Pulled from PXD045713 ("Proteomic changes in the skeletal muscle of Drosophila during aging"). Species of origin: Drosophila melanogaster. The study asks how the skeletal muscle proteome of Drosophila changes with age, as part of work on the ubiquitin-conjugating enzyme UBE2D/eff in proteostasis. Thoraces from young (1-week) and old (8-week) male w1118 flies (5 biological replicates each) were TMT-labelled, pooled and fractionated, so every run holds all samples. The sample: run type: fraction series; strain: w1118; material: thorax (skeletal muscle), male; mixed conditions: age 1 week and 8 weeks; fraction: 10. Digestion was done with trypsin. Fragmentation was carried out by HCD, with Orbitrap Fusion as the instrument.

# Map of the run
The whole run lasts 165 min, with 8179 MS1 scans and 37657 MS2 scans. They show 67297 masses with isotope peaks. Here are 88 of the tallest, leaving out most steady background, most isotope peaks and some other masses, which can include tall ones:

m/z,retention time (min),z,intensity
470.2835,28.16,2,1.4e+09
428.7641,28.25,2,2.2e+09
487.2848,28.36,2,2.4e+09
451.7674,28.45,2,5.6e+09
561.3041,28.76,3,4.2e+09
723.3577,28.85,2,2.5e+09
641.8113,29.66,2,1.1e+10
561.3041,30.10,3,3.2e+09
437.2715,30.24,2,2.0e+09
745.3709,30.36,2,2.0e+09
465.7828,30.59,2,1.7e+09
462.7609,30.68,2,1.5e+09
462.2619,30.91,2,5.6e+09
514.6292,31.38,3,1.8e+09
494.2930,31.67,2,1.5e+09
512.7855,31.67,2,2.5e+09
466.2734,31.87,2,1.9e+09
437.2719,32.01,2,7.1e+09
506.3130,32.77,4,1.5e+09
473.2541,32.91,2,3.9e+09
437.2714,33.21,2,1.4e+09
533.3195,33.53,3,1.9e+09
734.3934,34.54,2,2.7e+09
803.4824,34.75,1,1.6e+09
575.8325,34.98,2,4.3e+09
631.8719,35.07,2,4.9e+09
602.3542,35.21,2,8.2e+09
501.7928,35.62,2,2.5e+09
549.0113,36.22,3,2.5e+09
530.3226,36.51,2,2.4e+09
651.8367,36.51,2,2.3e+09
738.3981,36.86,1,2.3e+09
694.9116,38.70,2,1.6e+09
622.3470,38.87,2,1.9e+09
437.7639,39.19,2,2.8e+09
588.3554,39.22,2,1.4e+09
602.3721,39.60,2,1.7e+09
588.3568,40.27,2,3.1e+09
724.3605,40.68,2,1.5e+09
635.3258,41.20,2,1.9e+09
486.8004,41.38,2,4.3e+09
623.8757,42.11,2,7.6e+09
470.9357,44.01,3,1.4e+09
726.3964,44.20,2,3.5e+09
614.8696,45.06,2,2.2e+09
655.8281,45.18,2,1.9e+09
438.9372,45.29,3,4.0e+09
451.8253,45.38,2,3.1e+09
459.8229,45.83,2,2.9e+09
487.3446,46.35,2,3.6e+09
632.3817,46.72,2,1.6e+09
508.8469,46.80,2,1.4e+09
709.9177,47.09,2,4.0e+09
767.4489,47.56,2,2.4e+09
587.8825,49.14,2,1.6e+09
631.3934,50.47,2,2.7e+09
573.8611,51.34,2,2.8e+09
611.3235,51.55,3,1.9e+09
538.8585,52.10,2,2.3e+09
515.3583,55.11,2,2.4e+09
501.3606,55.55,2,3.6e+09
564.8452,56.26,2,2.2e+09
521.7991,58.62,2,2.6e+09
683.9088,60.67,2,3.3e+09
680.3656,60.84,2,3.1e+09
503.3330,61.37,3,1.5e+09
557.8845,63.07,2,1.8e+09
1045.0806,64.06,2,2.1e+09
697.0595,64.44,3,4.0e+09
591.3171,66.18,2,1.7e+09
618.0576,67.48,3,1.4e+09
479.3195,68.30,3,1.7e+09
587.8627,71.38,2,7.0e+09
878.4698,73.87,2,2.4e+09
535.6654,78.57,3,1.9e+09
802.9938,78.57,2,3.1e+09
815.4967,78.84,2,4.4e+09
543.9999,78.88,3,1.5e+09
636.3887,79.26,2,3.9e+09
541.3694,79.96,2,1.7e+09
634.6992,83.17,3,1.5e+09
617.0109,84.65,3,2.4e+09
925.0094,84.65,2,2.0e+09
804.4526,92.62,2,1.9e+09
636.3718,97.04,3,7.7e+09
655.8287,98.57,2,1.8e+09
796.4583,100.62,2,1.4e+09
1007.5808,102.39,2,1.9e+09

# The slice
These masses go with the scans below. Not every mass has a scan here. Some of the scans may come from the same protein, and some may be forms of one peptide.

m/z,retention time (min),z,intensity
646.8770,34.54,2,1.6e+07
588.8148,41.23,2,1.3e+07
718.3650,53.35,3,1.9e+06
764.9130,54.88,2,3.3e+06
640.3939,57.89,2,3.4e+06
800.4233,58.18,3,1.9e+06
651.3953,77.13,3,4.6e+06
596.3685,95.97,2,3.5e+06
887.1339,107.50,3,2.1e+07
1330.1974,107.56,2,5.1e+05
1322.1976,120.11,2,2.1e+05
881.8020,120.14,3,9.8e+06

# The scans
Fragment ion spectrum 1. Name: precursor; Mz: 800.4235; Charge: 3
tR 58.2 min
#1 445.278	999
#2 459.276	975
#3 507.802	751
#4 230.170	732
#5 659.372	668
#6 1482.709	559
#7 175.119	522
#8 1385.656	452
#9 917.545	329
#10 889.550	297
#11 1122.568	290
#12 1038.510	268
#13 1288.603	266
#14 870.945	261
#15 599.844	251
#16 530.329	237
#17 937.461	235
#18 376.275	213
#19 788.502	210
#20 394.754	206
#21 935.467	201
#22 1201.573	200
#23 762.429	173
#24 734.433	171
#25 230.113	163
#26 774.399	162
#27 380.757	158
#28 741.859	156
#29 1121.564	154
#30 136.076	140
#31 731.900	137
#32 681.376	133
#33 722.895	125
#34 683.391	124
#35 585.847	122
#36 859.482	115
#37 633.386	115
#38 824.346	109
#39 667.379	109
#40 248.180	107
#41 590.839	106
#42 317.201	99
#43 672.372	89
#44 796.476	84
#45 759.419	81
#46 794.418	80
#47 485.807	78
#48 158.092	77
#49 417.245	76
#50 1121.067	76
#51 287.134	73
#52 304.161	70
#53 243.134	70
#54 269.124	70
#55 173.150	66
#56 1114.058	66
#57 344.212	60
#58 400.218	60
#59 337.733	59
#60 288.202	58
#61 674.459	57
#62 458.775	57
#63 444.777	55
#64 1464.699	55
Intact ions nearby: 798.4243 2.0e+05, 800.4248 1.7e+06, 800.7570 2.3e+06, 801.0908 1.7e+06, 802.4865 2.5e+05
First choice: [+229.1629]-SK[+229.1629]NEPPSYTYDELIER
Confidence: near certain
Source protein: LD40450p (Dmel\CG11309, Q9VP51)
Peak labels:
175.119 y1+
304.161 y2+
417.245 y3+
530.329 y4+
659.372 y5+
774.399 y6+
937.461 y7+
1038.510 y8+
1201.573 y9+
1288.603 y10+
1385.656 y11+
1482.709 y12+
741.859 y12++
317.201 b1+
674.459 b2+
337.733 b2++
788.502 b3+
394.754 b3++
917.545 b4+
459.276 b4++
507.802 b5++
599.844 b7++
681.376 b8++
731.900 b9++
870.945 b11++
935.467 b12++
158.092 y1-NH3+
287.134 y2-NH3+
400.218 y3-NH3+
1464.699 y12-H2O+
590.839 b7-H2O++
672.372 b8-H2O++
722.895 b9-H2O++
889.550 a4+
794.418 precursor-H2O+++
243.134 int(EL)
136.076 imm Y
230.170 intact tag

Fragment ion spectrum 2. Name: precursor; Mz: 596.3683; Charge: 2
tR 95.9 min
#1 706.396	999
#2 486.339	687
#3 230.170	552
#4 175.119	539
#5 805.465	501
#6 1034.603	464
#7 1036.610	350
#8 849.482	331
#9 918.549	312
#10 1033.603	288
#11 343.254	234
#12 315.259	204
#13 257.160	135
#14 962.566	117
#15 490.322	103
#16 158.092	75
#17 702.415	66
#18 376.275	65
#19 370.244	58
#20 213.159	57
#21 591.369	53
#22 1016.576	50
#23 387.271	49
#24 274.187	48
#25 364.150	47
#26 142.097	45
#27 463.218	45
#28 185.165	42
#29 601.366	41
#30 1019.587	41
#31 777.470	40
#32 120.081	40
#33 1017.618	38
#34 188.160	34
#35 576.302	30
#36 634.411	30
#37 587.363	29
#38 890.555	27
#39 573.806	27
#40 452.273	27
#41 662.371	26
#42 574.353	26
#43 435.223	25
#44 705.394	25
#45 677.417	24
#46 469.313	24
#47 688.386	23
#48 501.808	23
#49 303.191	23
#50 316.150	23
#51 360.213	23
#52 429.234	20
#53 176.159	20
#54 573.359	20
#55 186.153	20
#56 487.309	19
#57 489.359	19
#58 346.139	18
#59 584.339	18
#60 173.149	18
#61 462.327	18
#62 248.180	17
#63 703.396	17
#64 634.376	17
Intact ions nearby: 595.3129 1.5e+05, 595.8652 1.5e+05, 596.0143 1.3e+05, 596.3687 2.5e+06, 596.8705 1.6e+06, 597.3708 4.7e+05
First choice: [+229.1629]-IFTDVLVR
Confidence: near certain
Source protein: Exocyst complex component 2 (Sec5, Q9VQQ9)
Peak labels:
175.119 y1+
274.187 y2+
387.271 y3+
486.339 y4+
601.366 y5+
702.415 y6+
849.482 y7+
343.254 b1+
490.322 b2+
591.369 b3+
706.396 b4+
805.465 b5+
918.549 b6+
1017.618 b7+
158.092 y1-NH3+
257.160 y2-NH3+
370.244 y3-NH3+
469.313 y4-NH3+
584.339 y5-NH3+
573.359 b3-H2O+
688.386 b4-H2O+
315.259 a1+
462.327 a2+
777.470 a5+
890.555 a6+
587.363 precursor-H2O++
185.165 int(VL-CO)
213.159 int(VL)
316.150 int(TDV)
346.139 int(FTD-H2O)
364.150 int(FTD)
429.234 int(TDVL)
463.218 int(FTDV)
120.081 imm F
230.170 intact tag

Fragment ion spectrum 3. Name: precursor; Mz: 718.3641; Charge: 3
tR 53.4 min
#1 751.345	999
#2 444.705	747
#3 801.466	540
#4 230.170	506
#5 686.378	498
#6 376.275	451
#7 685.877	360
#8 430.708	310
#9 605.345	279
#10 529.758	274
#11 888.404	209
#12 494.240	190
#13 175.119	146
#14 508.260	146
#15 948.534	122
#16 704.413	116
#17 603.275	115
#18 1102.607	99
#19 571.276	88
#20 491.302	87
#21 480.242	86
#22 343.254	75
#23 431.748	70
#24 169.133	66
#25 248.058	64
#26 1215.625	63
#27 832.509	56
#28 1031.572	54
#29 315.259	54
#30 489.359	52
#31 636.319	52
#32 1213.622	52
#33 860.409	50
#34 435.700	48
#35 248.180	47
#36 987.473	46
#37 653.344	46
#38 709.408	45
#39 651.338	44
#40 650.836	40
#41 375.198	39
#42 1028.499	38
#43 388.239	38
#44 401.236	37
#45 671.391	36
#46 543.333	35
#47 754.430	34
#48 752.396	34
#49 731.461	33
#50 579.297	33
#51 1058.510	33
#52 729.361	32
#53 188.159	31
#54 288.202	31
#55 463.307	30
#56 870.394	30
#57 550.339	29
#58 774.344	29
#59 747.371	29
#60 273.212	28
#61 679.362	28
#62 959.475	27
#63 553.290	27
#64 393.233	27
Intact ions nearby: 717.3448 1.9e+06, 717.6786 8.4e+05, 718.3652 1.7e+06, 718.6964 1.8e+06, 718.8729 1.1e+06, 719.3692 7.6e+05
First choice: [+229.1629]-YDAGDHVAM[+15.9949]FPVNDK[+229.1629]
Confidence: near certain
Source protein: NADPH--cytochrome P450 reductase (Cpr, Q27597)
Peak labels:
376.275 y1+
491.302 y2+
605.345 y3+
704.413 y4+
801.466 y5+
401.236 y5++
948.534 y6+
393.233 b1+
508.260 b2+
579.297 b3+
636.319 b4+
751.345 b5+
888.404 b6+
444.705 b6++
987.473 b7+
494.240 b7++
1058.510 b8+
529.758 b8++
603.275 b9++
1031.572 y7-CH4SO+
1102.607 y8-CH4SO+
870.394 b6-H2O+
435.700 b6-H2O++
860.409 a6+
959.475 a7+
230.170 intact tag

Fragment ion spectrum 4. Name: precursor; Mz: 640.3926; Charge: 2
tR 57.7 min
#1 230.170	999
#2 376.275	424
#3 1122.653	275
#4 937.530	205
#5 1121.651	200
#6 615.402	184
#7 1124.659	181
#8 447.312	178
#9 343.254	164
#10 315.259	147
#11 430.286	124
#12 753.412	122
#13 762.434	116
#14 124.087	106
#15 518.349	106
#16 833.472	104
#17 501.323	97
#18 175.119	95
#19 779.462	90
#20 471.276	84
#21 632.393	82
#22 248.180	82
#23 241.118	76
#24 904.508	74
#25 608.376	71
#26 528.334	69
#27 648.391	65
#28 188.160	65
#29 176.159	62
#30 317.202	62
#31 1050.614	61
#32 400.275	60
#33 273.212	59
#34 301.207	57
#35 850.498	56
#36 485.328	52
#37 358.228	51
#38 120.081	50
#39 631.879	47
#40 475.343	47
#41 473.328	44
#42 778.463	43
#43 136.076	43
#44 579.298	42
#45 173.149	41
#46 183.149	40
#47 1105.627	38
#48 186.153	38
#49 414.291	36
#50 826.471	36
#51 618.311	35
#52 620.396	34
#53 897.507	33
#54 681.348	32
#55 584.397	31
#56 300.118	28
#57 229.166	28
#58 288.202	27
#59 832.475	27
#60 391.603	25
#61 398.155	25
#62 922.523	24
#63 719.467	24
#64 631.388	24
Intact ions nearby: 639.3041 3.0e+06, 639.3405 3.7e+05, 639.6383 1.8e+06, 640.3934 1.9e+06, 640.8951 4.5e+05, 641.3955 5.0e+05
First choice: [+229.1629]-ISAFNAAK[+229.1629]
Confidence: near certain
Source protein: Conserved oligomeric Golgi complex subunit 2 (Cog2, Q9VF78)
Peak labels:
376.275 y1+
447.312 y2+
518.349 y3+
632.393 y4+
779.462 y5+
850.498 y6+
937.530 y7+
343.254 b1+
430.286 b2+
501.323 b3+
648.391 b4+
762.434 b5+
833.472 b6+
904.508 b7+
315.259 a1+
473.328 a3+
620.396 a4+
631.388 precursor-H2O++
631.879 precursor-NH3++
120.081 imm F
230.170 intact tag

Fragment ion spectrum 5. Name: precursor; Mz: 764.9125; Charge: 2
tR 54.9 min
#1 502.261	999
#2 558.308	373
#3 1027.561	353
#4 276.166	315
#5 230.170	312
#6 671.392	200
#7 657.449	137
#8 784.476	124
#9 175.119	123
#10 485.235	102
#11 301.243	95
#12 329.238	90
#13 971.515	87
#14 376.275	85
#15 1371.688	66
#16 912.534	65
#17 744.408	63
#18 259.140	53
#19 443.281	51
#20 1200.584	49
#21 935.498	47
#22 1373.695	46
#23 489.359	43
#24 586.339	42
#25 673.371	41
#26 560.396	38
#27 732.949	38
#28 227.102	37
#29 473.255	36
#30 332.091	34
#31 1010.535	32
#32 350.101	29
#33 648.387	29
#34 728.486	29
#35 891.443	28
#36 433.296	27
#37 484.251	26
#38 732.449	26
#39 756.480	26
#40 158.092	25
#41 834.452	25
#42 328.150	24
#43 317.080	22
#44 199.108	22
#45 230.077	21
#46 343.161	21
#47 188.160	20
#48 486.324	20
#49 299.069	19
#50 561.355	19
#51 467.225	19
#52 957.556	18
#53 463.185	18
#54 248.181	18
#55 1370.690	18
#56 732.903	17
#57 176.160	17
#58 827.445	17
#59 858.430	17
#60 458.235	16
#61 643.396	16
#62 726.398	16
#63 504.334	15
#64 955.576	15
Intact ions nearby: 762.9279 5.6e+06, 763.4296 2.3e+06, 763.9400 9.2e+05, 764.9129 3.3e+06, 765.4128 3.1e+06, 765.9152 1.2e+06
First choice: [+229.1629]-VNDLIQDPETR
Confidence: near certain
Source protein: RE66124p (CG13657, Q8SZQ8)
Peak labels:
175.119 y1+
276.166 y2+
502.261 y4+
858.430 y7+
971.515 y8+
1200.584 y10+
329.238 b1+
443.281 b2+
558.308 b3+
671.392 b4+
784.476 b5+
912.534 b6+
1027.561 b7+
158.092 y1-NH3+
259.140 y2-NH3+
484.251 y4-H2O+
485.235 y4-NH3+
1010.535 b7-NH3+
301.243 a1+
643.396 a4+
756.480 a5+
199.108 int(PE-CO)
227.102 int(PE)
230.077 int(ND)
328.150 int(PET)
343.161 int(NDL)
230.170 intact tag

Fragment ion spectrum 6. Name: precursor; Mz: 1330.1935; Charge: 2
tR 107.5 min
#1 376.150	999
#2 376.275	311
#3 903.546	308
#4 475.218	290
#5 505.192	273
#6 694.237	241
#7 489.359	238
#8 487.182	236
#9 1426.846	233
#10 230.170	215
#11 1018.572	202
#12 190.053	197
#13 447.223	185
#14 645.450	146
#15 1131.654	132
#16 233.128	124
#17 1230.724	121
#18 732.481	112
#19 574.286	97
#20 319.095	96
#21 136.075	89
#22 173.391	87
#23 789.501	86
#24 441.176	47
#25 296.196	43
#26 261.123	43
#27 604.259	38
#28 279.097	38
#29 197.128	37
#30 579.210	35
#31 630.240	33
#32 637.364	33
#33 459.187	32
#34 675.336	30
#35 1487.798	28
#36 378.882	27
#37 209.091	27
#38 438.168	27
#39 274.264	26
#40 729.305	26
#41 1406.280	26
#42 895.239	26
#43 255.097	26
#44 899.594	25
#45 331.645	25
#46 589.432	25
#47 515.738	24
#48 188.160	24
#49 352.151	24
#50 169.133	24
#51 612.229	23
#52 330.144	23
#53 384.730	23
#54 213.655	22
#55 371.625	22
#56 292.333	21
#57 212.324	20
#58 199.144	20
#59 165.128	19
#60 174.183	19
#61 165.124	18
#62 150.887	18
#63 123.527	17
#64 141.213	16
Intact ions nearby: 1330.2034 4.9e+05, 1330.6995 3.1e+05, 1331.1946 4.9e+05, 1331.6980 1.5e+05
First choice: [+42.0106]-M[+15.9949]EPYDVVVNQPVVIDNGSGVIK[+229.1629]
Confidence: near certain
Source protein: Actin-related protein 1 (Arp1, P45889)
Peak labels:
376.275 y1+
489.359 y2+
645.450 y4+
732.481 y5+
789.501 y6+
903.546 y7+
1018.572 y8+
1131.654 y9+
1230.724 y10+
1426.846 y12+
190.053 b1+
319.095 b2+
579.210 b4+
694.237 b5+
255.097 b2-CH4SO+
352.151 b3-CH4SO+
630.240 b5-CH4SO+
729.305 b6-CH4SO+
169.133 int(PV-CO)
197.128 int(PV)
199.144 int(VV)
233.128 int(PY-CO)
261.123 int(PY)
279.097 int(YD)
296.196 int(PVV)
376.150 int(PYD)
475.218 int(PYDV)
505.192 int(EPYD)
574.286 int(PYDVV)
136.075 imm Y
230.170 intact tag

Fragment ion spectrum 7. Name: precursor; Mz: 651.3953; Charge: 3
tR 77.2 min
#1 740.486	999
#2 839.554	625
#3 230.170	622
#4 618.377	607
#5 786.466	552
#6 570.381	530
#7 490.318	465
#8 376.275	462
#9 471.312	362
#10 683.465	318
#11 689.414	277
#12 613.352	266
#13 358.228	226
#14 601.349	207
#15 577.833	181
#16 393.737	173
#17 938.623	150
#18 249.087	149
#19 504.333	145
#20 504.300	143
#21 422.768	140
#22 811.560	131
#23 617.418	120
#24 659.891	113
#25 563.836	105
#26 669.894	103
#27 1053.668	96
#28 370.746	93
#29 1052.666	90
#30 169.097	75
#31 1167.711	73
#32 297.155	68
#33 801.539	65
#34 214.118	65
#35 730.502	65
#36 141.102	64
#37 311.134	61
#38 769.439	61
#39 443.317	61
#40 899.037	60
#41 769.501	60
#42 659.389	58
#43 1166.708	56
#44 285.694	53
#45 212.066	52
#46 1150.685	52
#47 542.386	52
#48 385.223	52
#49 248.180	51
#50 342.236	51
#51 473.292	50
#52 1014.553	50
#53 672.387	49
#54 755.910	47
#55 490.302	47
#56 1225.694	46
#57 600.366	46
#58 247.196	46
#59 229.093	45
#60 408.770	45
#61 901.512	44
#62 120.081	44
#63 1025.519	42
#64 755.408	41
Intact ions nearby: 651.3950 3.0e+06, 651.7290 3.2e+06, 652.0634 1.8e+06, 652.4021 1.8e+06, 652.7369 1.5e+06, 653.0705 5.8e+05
First choice: [+229.1629]-QIVLGVVNNPAQNK[+229.1629]
Confidence: near certain
Source protein: Inositol-1-monophosphatase (cg17026, Q9VUW1)
Peak labels:
376.275 y1+
490.318 y2+
618.377 y3+
689.414 y4+
786.466 y5+
393.737 y5++
1014.553 y7+
358.228 b1+
471.312 b2+
570.381 b3+
683.465 b4+
740.486 b5+
839.554 b6+
938.623 b7+
1052.666 b8+
1166.708 b9+
473.292 y2-NH3+
600.366 y3-H2O+
601.349 y3-NH3+
672.387 y4-NH3+
769.439 y5-NH3+
385.223 y5-NH3++
443.317 a2+
542.386 a3+
811.560 a6+
141.102 int(PA-CO)
169.097 int(PA)
214.118 int(VN)
229.093 int(NN)
297.155 int(PAQ)
230.170 intact tag
1053.668 b8+ M+1
1167.711 b9+ M+1

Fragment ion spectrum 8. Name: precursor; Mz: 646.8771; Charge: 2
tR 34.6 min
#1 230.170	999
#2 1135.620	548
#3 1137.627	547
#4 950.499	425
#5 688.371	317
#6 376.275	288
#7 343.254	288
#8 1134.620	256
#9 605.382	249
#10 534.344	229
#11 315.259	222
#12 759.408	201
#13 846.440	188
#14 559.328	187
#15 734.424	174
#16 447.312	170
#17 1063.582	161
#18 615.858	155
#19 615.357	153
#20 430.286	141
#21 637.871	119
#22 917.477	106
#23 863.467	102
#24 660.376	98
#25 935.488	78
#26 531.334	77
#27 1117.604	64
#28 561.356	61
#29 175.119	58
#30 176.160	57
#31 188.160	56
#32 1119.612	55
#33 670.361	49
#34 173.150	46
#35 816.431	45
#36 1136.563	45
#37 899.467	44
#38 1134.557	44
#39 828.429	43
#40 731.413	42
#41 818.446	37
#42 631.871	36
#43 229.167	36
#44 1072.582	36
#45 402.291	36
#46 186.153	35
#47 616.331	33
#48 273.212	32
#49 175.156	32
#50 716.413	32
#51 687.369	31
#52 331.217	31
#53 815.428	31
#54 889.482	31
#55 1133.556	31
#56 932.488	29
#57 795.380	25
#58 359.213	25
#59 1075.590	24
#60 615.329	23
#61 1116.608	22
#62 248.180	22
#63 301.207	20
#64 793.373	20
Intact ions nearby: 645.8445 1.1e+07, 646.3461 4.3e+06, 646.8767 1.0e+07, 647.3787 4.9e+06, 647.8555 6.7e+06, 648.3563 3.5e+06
First choice: [+229.1629]-LSEEASAK[+229.1629]
Confidence: near certain
Source protein: Homeotic protein female sterile (fs(1)h, P13709)
Peak labels:
376.275 y1+
447.312 y2+
534.344 y3+
605.382 y4+
734.424 y5+
863.467 y6+
950.499 y7+
343.254 b1+
430.286 b2+
559.328 b3+
688.371 b4+
759.408 b5+
846.440 b6+
917.477 b7+
716.413 y5-H2O+
932.488 y7-H2O+
670.361 b4-H2O+
828.429 b6-H2O+
899.467 b7-H2O+
315.259 a1+
402.291 a2+
531.334 a3+
660.376 a4+
731.413 a5+
818.446 a6+
889.482 a7+
637.871 precursor-H2O++
230.170 intact tag

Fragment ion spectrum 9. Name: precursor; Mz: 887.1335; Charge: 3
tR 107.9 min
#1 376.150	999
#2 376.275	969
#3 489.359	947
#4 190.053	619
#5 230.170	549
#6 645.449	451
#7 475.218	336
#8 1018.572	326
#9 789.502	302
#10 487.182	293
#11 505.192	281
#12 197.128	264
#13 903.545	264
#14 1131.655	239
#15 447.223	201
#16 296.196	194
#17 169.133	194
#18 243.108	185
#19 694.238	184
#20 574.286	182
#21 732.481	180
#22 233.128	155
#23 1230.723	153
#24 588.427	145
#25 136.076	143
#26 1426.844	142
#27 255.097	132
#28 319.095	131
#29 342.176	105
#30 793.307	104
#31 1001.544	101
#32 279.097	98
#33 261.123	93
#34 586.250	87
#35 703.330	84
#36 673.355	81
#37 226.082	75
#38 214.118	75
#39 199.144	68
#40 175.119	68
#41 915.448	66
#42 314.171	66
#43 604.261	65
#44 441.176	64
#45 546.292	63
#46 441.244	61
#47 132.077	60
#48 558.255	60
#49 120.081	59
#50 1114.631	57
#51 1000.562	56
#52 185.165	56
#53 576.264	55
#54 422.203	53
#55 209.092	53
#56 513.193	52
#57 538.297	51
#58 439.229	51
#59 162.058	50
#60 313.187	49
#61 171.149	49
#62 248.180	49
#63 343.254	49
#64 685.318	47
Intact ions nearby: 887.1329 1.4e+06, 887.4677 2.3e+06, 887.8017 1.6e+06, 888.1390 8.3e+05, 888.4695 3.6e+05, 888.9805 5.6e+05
Same neutral mass as scan 6, at another charge and at about the same time. Recurring here: that scan's y4+, y5+, y6+, y7+, y8+, y9+, y10+ and y12+.
First choice: [+42.0106]-M[+15.9949]EPYDVVVNQPVVIDNGSGVIK[+229.1629]
Confidence: near certain
Source protein: Actin-related protein 1 (Arp1, P45889)
Peak labels:
376.275 y1+
489.359 y2+
588.427 y3+
645.449 y4+
732.481 y5+
789.502 y6+
903.545 y7+
1018.572 y8+
1131.655 y9+
1230.723 y10+
1426.844 y12+
190.053 b1+
319.095 b2+
694.238 b5+
793.307 b6+
1000.562 y8-H2O+
1001.544 y8-NH3+
1114.631 y9-NH3+
255.097 b2-CH4SO+
162.058 a1+
169.133 int(PV-CO)
171.149 int(VV-CO)
197.128 int(PV)
199.144 int(VV)
214.118 int(VN)
233.128 int(PY-CO)
243.108 int(NQ)
261.123 int(PY)
279.097 int(YD)
296.196 int(PVV)
313.187 int(VVN)
314.171 int(DVV)
342.176 int(VNQ)
376.150 int(PYD)
439.229 int(VNQP)
441.244 int(VVNQ)
475.218 int(PYDV)
505.192 int(EPYD)
574.286 int(PYDVV)
673.355 int(PYDVVV)
136.076 imm Y
230.170 intact tag

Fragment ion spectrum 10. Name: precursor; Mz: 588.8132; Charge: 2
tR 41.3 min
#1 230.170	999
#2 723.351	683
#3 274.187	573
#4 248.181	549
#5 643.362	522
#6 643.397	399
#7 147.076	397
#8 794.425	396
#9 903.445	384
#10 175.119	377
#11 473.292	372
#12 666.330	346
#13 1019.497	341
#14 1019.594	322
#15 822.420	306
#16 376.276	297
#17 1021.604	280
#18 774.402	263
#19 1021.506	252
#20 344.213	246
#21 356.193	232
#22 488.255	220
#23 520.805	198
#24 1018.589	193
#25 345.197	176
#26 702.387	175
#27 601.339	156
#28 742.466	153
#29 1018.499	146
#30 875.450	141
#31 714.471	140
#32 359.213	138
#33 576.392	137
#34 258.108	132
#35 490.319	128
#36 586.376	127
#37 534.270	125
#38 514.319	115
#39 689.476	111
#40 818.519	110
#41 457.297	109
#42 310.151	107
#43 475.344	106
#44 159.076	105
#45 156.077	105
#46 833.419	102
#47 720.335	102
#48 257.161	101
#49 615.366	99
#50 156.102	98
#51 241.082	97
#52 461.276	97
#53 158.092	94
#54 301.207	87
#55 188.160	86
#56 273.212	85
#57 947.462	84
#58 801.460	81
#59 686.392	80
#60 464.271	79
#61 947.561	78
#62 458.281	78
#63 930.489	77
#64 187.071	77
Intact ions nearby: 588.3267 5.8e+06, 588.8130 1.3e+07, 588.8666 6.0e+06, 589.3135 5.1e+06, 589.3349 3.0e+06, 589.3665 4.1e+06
First choice: [+229.1629]-NLGEMEVR
Confidence: near certain
Source protein: 26S proteasome non-ATPase regulatory subunit 6 (Rpn7, Q9V3G7)
Peak labels:
175.119 y1+
274.187 y2+
534.270 y4+
720.335 y6+
833.419 y7+
344.213 b1+
457.297 b2+
514.319 b3+
643.362 b4+
774.402 b5+
903.445 b6+
158.092 y1-NH3+
257.161 y2-NH3+
615.366 a4+
875.450 a6+
230.170 intact tag

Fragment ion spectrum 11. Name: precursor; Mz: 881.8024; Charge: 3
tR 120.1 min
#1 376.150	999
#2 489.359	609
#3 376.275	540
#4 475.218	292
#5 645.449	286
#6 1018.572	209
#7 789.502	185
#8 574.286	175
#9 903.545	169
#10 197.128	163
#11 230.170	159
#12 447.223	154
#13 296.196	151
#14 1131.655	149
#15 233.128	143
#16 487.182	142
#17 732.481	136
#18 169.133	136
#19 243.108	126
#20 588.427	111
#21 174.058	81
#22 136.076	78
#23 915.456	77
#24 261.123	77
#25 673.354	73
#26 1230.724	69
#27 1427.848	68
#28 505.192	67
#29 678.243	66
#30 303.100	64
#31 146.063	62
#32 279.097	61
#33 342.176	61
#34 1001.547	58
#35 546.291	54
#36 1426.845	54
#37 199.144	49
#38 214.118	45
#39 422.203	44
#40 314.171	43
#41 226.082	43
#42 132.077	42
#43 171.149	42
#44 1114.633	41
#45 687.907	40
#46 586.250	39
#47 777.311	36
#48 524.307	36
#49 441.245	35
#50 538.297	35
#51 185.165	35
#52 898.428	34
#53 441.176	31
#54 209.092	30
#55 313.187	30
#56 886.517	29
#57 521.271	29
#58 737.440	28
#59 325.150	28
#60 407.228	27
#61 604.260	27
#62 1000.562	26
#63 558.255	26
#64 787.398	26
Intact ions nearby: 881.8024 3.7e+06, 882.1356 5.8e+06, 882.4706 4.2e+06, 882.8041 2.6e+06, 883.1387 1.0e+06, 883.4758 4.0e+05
Against scan 6, this peptide measures about 15.99 Da lighter. The peaks in common include scan 6's y4+, y5+, y6+, y7+, y8+, y9+, y10+ and y12+. Moved by the same mass: that scan's b2+ to 303.100, b5+ to 678.243.
First choice: [+42.0106]-MEPYDVVVNQPVVIDNGSGVIK[+229.1629]
Confidence: near certain
Source protein: Actin-related protein 1 (Arp1, P45889)
Peak labels:
376.275 y1+
489.359 y2+
588.427 y3+
645.449 y4+
732.481 y5+
789.502 y6+
903.545 y7+
1018.572 y8+
1131.655 y9+
1230.724 y10+
1426.845 y12+
174.058 b1+
303.100 b2+
678.243 b5+
777.311 b6+
886.517 y7-NH3+
1000.562 y8-H2O+
1001.547 y8-NH3+
1114.633 y9-NH3+
146.063 a1+
169.133 int(PV-CO)
171.149 int(VV-CO)
197.128 int(PV)
199.144 int(VV)
214.118 int(VN)
233.128 int(PY-CO)
243.108 int(NQ)
261.123 int(PY)
279.097 int(YD)
296.196 int(PVV)
313.187 int(VVN)
314.171 int(DVV)
342.176 int(VNQ)
376.150 int(PYD)
441.245 int(VVNQ)
475.218 int(PYDV)
505.192 int(EPYD)
524.307 int(PVVID)
574.286 int(PYDVV)
673.354 int(PYDVVV)
136.076 imm Y
230.170 intact tag
1427.848 y12+ M+1

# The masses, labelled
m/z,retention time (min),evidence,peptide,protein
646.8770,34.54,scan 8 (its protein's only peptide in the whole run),[+229.1629]-LSEEASAK[+229.1629],fs(1)h (rests on one peptide)
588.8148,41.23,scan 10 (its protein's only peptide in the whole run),[+229.1629]-NLGEMEVR,Rpn7 (rests on one peptide)
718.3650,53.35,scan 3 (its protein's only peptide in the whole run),[+229.1629]-YDAGDHVAM[+15.9949]FPVNDK[+229.1629],Cpr (rests on one peptide)
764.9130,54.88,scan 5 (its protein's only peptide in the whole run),[+229.1629]-VNDLIQDPETR,RE66124p (Q8SZQ8) (rests on one peptide)
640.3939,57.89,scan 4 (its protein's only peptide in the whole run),[+229.1629]-ISAFNAAK[+229.1629],Cog2 (rests on one peptide)
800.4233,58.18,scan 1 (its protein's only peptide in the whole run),[+229.1629]-SK[+229.1629]NEPPSYTYDELIER,LD40450p (Q9VP51) (rests on one peptide)
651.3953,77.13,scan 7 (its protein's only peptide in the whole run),[+229.1629]-QIVLGVVNNPAQNK[+229.1629],Inositol-1-monophosphatase (Q9VUW1) (rests on one peptide)
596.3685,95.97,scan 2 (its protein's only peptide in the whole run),[+229.1629]-IFTDVLVR,Sec5 (rests on one peptide)
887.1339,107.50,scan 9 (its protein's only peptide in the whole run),[+42.0106]-M[+15.9949]EPYDVVVNQPVVIDNGSGVIK[+229.1629],Arp1 (rests on one peptide)
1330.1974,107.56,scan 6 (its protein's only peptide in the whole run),[+42.0106]-M[+15.9949]EPYDVVVNQPVVIDNGSGVIK[+229.1629],Arp1 (rests on one peptide)
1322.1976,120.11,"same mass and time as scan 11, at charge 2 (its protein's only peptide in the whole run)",[+42.0106]-MEPYDVVVNQPVVIDNGSGVIK[+229.1629],Arp1 (rests on one peptide)
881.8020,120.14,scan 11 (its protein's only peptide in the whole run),[+42.0106]-MEPYDVVVNQPVVIDNGSGVIK[+229.1629],Arp1 (rests on one peptide)